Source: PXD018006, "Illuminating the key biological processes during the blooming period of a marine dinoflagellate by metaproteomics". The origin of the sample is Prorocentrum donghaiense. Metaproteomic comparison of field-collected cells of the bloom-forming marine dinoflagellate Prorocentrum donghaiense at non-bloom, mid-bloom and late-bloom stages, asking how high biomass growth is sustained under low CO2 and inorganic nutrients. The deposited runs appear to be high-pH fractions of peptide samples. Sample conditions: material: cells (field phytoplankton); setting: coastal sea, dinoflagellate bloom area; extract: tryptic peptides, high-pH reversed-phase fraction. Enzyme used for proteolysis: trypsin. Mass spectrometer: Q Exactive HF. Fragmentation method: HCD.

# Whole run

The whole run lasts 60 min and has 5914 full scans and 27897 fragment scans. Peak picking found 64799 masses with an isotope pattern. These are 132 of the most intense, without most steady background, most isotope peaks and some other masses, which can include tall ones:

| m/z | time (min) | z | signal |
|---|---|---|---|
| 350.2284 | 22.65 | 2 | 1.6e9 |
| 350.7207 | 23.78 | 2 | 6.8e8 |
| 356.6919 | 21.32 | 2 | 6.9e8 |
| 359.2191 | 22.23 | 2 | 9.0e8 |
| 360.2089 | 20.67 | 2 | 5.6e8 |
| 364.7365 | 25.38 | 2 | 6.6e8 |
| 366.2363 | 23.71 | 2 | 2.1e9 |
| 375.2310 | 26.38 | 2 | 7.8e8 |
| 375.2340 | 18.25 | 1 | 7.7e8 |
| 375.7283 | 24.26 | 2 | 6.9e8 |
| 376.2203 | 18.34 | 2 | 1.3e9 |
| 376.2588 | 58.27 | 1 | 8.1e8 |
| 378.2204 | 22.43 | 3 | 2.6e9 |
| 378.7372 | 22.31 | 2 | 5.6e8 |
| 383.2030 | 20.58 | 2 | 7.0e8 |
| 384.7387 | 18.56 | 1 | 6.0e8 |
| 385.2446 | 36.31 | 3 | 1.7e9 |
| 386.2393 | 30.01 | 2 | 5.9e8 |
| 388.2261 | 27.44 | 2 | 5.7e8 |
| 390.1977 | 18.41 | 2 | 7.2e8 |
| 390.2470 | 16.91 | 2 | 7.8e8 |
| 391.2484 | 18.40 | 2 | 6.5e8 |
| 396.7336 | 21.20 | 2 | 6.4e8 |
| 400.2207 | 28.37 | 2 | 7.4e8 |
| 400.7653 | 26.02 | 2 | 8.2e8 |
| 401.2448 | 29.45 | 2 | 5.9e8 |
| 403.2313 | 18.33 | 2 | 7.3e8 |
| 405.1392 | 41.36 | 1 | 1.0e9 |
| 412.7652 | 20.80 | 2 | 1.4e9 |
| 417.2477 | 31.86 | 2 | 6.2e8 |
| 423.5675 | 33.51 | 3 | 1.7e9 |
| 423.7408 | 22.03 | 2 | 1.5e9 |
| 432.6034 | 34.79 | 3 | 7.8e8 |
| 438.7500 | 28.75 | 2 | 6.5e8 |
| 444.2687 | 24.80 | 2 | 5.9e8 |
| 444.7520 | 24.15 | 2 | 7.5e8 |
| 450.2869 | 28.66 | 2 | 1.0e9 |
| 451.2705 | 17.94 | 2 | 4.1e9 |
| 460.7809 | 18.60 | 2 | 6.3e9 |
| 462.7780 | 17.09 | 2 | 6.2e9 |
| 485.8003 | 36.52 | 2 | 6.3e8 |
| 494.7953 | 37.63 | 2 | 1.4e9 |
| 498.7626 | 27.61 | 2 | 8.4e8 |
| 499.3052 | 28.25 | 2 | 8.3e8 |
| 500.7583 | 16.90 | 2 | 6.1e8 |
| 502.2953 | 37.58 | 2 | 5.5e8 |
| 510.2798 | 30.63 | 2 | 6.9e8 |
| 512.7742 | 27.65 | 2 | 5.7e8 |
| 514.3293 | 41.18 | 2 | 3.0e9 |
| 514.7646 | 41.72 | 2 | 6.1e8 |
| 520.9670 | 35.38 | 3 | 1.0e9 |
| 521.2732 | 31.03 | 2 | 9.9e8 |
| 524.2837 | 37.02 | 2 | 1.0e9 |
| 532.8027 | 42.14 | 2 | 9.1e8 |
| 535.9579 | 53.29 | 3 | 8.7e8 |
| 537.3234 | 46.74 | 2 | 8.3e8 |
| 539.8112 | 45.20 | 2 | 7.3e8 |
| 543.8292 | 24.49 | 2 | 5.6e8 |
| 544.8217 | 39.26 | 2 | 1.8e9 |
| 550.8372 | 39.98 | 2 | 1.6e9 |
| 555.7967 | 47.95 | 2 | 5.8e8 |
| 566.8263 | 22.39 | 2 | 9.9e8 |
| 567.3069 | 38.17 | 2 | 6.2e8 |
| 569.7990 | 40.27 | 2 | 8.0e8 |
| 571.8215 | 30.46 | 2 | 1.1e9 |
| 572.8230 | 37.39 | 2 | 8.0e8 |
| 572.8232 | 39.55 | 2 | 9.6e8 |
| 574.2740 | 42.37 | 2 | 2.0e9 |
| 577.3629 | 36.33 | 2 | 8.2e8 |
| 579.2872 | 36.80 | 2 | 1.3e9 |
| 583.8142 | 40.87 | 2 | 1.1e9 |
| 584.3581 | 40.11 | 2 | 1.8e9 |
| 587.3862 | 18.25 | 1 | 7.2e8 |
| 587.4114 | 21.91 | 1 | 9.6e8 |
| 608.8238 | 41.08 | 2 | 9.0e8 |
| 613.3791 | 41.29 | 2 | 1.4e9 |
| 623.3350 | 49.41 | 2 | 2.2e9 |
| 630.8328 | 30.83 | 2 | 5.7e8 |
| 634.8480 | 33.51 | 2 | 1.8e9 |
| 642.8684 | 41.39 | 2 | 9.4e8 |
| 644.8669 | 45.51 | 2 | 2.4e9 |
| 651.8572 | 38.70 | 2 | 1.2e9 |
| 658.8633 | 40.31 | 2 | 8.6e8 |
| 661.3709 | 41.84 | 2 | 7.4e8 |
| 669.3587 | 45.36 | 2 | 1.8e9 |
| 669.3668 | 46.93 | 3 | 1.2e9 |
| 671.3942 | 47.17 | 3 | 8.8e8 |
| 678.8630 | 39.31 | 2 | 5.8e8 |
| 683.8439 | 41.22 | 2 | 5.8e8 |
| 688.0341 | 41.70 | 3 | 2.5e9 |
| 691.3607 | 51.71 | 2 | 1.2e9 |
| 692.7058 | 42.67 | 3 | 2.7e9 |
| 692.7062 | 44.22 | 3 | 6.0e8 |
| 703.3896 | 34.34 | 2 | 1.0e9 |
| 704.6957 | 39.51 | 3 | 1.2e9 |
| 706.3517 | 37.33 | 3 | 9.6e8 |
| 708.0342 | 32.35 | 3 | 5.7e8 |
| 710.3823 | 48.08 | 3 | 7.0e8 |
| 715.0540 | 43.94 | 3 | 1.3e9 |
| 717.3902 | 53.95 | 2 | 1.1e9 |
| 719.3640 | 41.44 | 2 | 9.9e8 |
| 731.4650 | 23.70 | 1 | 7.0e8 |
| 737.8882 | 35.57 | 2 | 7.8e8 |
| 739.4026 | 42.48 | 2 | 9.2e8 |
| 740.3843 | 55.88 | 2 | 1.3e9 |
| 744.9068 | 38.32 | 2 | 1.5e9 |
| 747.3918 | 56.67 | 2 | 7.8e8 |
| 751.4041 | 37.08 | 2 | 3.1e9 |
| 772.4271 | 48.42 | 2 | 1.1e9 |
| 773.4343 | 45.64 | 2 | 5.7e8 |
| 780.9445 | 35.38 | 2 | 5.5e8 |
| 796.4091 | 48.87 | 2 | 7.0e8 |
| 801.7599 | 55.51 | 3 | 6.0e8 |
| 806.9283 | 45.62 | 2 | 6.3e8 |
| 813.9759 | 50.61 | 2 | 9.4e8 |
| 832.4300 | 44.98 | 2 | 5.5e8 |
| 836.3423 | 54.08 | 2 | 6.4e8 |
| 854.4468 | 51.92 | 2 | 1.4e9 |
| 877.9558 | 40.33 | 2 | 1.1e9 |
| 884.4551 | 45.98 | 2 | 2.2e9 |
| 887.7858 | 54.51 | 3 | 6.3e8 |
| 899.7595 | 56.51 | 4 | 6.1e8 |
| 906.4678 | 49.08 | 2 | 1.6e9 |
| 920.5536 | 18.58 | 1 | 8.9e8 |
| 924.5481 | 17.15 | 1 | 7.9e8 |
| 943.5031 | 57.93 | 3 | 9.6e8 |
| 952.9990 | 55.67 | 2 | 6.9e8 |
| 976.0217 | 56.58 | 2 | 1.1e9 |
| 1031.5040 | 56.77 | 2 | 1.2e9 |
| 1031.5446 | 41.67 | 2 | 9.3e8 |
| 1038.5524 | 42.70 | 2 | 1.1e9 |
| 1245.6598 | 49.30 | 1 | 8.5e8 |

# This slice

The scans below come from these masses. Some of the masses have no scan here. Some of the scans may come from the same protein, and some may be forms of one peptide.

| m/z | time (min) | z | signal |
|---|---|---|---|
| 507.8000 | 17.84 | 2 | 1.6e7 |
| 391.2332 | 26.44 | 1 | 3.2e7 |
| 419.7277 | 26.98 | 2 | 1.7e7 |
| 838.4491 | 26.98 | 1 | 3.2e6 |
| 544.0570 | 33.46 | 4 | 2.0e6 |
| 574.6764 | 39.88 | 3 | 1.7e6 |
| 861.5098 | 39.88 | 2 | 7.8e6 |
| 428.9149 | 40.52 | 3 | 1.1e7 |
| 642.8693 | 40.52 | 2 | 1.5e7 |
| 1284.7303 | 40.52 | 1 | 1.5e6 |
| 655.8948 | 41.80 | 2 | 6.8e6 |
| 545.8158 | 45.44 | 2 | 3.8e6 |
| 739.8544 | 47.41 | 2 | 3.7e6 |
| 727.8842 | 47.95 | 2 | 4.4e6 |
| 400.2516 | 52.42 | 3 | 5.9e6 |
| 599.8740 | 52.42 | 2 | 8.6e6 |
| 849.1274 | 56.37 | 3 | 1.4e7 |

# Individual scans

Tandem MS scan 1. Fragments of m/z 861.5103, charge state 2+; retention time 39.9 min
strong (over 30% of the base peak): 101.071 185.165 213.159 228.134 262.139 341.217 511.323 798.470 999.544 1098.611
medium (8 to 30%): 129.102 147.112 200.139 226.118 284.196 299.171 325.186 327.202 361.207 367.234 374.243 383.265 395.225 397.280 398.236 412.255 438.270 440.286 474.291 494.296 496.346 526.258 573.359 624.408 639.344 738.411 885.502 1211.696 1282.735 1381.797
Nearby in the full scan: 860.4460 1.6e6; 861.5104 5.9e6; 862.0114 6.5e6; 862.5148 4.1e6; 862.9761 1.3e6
Peptide call: LVQVALVNSPQVIVDK, secure, 99%
Protein: carbamoyl-phosphate synthase (ammonia) (PCOR1329_LOCUS538, A0ABN9PF76, Prorocentrum cordatum)
Peak annotations:
101.071	immonium Q
129.102	y1-H2O
147.112	y1
185.165	a2
200.139	VQ-CO internal
213.159	b2
226.118	PQ internal
228.134	VQ internal
262.139	y2
284.196	VAL internal
299.171	QVA internal
325.186	PQV internal
327.202	VQV internal
341.217	b3
361.207	y3
383.265	VALV internal
398.236	VQVA internal
412.255	QVAL internal
438.270	PQVI internal
440.286	b4
474.291	y4
494.296	b5-NH3
511.323	b5
573.359	y5
624.408	b6
798.470	y7
885.502	y8
999.544	y9
1098.611	y10
1211.696	y11
1282.735	y12
1381.797	y13

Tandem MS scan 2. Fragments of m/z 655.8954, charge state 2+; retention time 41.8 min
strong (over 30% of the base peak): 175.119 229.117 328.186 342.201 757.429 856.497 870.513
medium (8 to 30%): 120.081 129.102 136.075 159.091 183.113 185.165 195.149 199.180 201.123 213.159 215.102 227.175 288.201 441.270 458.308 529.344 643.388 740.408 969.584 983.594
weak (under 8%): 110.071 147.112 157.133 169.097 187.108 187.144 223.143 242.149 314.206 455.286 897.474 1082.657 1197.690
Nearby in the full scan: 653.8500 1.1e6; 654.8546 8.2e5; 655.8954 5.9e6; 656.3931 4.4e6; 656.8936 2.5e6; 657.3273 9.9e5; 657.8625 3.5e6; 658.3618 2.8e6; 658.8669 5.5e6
Peptide call: DLLLVNFHVLK, favoured, 75% / other, outside chance, 25%
Peak annotations:
110.071	immonium H
120.081	immonium F
129.102	y1-H2O
147.112	y1
185.165	LV-CO internal
199.180	LL-CO internal
201.123	a2
213.159	LV internal
227.175	LL internal
229.117	b2
314.206	a3
342.201	b3
455.286	b4
643.388	y5
740.408	y6-NH3
757.429	y6
856.497	y7
969.584	y8
1082.657	y9

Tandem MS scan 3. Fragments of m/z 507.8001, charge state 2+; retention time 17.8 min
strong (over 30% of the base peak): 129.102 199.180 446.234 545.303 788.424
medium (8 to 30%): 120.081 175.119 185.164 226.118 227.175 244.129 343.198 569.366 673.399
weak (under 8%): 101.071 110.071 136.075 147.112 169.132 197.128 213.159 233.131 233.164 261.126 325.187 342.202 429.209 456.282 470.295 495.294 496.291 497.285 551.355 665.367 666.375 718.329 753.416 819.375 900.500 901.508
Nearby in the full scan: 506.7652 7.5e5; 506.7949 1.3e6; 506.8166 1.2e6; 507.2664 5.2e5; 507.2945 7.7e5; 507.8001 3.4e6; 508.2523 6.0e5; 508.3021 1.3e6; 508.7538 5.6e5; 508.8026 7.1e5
Peptide call: LLDKVPSSR, secure, 99%
Protein: Protein kinase domain-containing protein (PCOR1329_LOCUS24039, A0ABN9RVX0, Prorocentrum cordatum)
Peak annotations:
169.132	VP-CO internal
175.119	y1
197.128	VP internal
199.180	a2
227.175	b2
244.129	DK internal
342.202	b3
343.198	DKV internal
429.209	y4-NH3
446.234	y4
456.282	LDKV internal
470.295	b4
545.303	y5
551.355	b5-H2O
569.366	b5
673.399	y6
788.424	y7
901.508	y8

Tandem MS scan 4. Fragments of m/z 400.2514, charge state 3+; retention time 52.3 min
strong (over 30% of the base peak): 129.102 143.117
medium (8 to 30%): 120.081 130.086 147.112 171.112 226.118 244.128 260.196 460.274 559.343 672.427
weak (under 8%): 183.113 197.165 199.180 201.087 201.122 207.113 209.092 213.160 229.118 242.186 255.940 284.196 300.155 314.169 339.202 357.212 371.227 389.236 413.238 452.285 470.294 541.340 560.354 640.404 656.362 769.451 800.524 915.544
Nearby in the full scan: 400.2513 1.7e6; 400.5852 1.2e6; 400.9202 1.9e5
Peptide call: GLIDKLVAELK, secure, 99%
Protein: Uncharacterized protein (PCOR1329_LOCUS78555, A0ABN9XTB9, Prorocentrum cordatum)
Peak annotations:
129.102	y1-H2O
130.086	y1-NH3
143.117	a2
147.112	y1
171.112	b2
201.087	AE internal
201.122	ID-CO internal
213.160	LV internal
229.118	ID internal
242.186	y2-H2O
244.128	DK internal
260.196	y2
284.196	b3
300.155	VAE internal
314.169	AEL internal
357.212	IDK internal
371.227	y3-H2O
389.236	y3
413.238	LVAE internal
460.274	y4
470.294	LIDK internal
559.343	y5
640.404	b6
672.427	y6
800.524	y7
915.544	y8

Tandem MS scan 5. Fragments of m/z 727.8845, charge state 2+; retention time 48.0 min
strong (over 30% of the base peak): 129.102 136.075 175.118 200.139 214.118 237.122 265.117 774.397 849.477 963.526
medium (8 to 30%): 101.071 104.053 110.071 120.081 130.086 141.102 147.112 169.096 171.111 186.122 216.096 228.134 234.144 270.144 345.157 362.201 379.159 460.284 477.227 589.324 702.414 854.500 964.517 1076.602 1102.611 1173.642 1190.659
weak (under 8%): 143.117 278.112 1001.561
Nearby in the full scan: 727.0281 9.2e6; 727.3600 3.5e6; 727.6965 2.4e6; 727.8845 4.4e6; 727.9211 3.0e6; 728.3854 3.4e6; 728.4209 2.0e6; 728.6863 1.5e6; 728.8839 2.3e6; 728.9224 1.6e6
Peptide call: TYNINFIELATR, secure, 99%
Protein: carbamoyl-phosphate synthase (ammonia) (PCOR1329_LOCUS538, A0ABN9PF76, Prorocentrum cordatum)
Peak annotations:
120.081	immonium F
136.075	immonium Y
175.118	y1
200.139	NI-CO internal
228.134	NI internal
237.122	a2
265.117	b2
278.112	YN internal
379.159	b3
460.284	y4
589.324	y5
702.414	y6
849.477	y7
963.526	y8
1076.602	y9
1173.642	y10-NH3
1190.659	y10

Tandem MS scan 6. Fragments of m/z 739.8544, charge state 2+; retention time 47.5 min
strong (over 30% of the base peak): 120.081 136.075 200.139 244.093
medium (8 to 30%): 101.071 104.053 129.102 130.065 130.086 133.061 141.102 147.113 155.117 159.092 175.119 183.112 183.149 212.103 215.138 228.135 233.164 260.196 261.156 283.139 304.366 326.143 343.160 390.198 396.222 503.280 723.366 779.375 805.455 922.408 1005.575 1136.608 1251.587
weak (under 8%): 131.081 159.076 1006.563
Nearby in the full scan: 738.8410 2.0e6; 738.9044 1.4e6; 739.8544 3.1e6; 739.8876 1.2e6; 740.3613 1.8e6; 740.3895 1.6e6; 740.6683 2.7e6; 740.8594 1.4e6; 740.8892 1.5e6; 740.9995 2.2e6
Peptide call: NIPNNFSWMDLK, probable, 90%
Protein: RRM domain-containing protein (PCOR1329_LOCUS70231, A0ABN9WW06, Prorocentrum cordatum)
Peak annotations:
104.053	immonium M
120.081	immonium F
129.102	y1-H2O
130.086	y1-NH3
147.113	y1
159.092	immonium W
200.139	a2
228.135	b2
260.196	y2
326.143	PNN internal
390.198	y6²⁺
779.375	y6
1251.587	y10

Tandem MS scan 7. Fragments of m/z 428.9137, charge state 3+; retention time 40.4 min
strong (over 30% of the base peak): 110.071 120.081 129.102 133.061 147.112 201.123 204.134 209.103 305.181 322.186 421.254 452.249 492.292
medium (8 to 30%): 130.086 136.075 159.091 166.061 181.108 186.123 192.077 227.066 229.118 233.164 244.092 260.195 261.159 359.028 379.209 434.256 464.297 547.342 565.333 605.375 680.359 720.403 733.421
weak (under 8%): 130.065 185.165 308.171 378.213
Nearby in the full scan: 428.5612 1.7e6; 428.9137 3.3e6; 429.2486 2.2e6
Peptide call: AHIVALDIFTGK, secure, 99%
Protein: Translation initiation factor 5A C-terminal domain-containing protein (PCOR1329_LOCUS1381, A0ABN9PDB6, Prorocentrum cordatum)
Peak annotations:
110.071	immonium H
120.081	immonium F
129.102	y1-H2O
130.086	y1-NH3
147.112	y1
181.108	a2
186.123	y2-H2O
201.123	LD-CO internal
204.134	y2
209.103	b2
229.118	LD internal
233.164	IF-CO internal
261.159	IF internal
305.181	y3
322.186	b3
421.254	b4
452.249	y4
464.297	a5
492.292	b5
565.333	y5
605.375	b6
680.359	y6
720.403	b7

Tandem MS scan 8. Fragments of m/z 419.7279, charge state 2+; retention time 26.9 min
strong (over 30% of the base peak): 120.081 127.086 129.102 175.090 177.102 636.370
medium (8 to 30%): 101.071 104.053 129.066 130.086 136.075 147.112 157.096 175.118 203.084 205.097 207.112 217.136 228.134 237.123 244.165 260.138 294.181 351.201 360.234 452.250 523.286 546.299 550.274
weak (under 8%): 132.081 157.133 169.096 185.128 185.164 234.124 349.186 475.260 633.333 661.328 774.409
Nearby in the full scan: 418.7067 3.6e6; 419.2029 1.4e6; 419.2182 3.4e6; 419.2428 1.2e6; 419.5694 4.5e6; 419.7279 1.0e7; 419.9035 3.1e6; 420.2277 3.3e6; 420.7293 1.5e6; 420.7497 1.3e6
Peptide call: AMIATGFK, secure, 99%
Protein: carbamoyl-phosphate synthase (ammonia) (PCOR1329_LOCUS538, A0ABN9PF76, Prorocentrum cordatum)
Peak annotations:
104.053	immonium M
120.081	immonium F
129.102	y1-H2O
130.086	y1-NH3
147.112	y1
157.133	IA-CO internal
175.090	a2
177.102	GF-CO internal
185.128	IA internal
203.084	b2
205.097	GF internal
294.181	y2
351.201	y3
452.250	y4
523.286	y5
636.370	y6

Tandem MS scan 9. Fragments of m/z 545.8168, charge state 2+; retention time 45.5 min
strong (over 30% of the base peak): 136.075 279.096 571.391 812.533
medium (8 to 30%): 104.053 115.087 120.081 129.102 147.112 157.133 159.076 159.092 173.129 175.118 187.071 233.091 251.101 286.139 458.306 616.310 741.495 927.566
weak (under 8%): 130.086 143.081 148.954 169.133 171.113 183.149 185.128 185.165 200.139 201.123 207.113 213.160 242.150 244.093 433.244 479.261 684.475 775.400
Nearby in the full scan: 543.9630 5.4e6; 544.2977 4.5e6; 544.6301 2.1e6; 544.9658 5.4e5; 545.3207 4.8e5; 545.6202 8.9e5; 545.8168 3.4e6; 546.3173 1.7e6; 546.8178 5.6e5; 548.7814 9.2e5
Peptide call: YDAGLLALVR, secure, 99%
Protein: ABC transporter domain-containing protein (PCOR1329_LOCUS59568, A0ABN9VQV0, Prorocentrum cordatum)
Peak annotations:
136.075	immonium Y
157.133	LA-CO internal
159.076	DA-CO internal
171.113	GL internal
175.118	y1
185.128	LA internal
185.165	LV-CO internal
187.071	DA internal
213.160	LV internal
242.150	AGL internal
244.093	DAG internal
251.101	a2
279.096	b2
458.306	y4
571.391	y5
684.475	y6
741.495	y7
812.533	y8
927.566	y9

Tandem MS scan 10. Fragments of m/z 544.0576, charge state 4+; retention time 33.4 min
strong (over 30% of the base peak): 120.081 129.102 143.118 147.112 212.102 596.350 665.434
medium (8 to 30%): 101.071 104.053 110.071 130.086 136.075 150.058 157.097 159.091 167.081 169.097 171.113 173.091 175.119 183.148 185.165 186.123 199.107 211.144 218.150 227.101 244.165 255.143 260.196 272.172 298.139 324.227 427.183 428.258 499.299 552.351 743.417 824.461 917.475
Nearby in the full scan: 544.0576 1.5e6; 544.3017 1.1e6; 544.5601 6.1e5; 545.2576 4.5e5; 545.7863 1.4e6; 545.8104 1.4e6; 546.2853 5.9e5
Peptide call: VGGKPIIPNPEAEKFPAGVPR, secure, 99%
Protein: Uncharacterized protein (PCOR1329_LOCUS38157, A0ABN9TDY1, Prorocentrum cordatum)
Peak annotations:
120.081	immonium F
129.102	a2
157.097	b2
169.097	PA internal
175.119	y1
183.148	PI-CO internal
186.123	y3²⁺
199.107	PE-CO internal
211.144	PI internal
212.102	PN internal
227.101	PE internal
255.143	y2-NH3
272.172	y2
298.139	PEA internal
324.227	PII internal
427.183	PEAE internal
428.258	y4
499.299	y5
552.351	b6
596.350	y6
665.434	b7
743.417	y7

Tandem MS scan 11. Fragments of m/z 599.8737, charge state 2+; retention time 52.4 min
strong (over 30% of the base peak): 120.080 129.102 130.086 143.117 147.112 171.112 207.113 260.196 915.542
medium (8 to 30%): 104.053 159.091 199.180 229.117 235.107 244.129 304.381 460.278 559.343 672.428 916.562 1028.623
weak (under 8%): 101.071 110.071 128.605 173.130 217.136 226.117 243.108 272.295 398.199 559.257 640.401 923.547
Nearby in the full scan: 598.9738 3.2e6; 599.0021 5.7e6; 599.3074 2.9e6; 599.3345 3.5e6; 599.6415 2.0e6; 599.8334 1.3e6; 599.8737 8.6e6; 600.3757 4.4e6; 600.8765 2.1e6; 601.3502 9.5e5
Same neutral mass as scan 4, at another charge and at about the same time. Shared peaks include scan 4's b2, b6, y1, y2, y4, y5, y6 and y8.
Peptide call: GLIDKLVAELK, secure, 99%
Protein: Uncharacterized protein (PCOR1329_LOCUS78555, A0ABN9XTB9, Prorocentrum cordatum)
Peak annotations:
129.102	y1-H2O
130.086	y1-NH3
143.117	a2
147.112	y1
171.112	b2
229.117	ID internal
244.129	DK internal
260.196	y2
460.278	y4
559.343	y5
640.401	b6
672.428	y6
915.542	y8
1028.623	y9

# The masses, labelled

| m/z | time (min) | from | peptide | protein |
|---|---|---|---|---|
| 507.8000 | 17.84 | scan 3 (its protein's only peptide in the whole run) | LLDKVPSSR | Protein kinase domain-containing protein (A0ABN9RVX0) (rests on one peptide) |
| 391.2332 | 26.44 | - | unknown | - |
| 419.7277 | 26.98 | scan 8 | AMIATGFK | carbamoyl-phosphate synthase (ammonia) (A0ABN9PF76) |
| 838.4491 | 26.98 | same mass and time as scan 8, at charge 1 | AMIATGFK | carbamoyl-phosphate synthase (ammonia) (A0ABN9PF76) |
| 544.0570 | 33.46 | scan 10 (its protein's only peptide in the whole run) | VGGKPIIPNPEAEKFPAGVPR | Uncharacterized protein (A0ABN9TDY1) (rests on one peptide) |
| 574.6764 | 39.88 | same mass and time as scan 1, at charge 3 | LVQVALVNSPQVIVDK | carbamoyl-phosphate synthase (ammonia) (A0ABN9PF76) |
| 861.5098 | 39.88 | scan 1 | LVQVALVNSPQVIVDK | carbamoyl-phosphate synthase (ammonia) (A0ABN9PF76) |
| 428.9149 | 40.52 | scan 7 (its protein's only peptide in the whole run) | AHIVALDIFTGK | Translation initiation factor 5A C-terminal domain-containing protein (A0ABN9PDB6) (rests on one peptide) |
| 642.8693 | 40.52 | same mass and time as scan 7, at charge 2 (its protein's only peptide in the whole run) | AHIVALDIFTGK | Translation initiation factor 5A C-terminal domain-containing protein (A0ABN9PDB6) (rests on one peptide) |
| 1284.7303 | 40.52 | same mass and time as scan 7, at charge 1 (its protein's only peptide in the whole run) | AHIVALDIFTGK | Translation initiation factor 5A C-terminal domain-containing protein (A0ABN9PDB6) (rests on one peptide) |
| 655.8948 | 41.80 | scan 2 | DLLLVNFHVLK (uncertain) | - |
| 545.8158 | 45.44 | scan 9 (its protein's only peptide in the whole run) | YDAGLLALVR | ABC transporter domain-containing protein (A0ABN9VQV0) (rests on one peptide) |
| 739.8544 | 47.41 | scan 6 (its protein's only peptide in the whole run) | NIPNNFSWMDLK | RRM domain-containing protein (A0ABN9WW06) (rests on one peptide) |
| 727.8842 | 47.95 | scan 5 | TYNINFIELATR | carbamoyl-phosphate synthase (ammonia) (A0ABN9PF76) |
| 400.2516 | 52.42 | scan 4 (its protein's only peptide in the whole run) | GLIDKLVAELK | Uncharacterized protein (A0ABN9XTB9) (rests on one peptide) |
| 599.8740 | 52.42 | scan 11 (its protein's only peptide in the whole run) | GLIDKLVAELK | Uncharacterized protein (A0ABN9XTB9) (rests on one peptide) |
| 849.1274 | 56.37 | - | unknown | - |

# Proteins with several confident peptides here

- Scans 1, 5 and 8: 3 peptides of carbamoyl-phosphate synthase (ammonia) (PCOR1329_LOCUS538, A0ABN9PF76, Prorocentrum cordatum). These scans cover residues 605-620, 1302-1313 and 1376-1383 of its 1540 residues.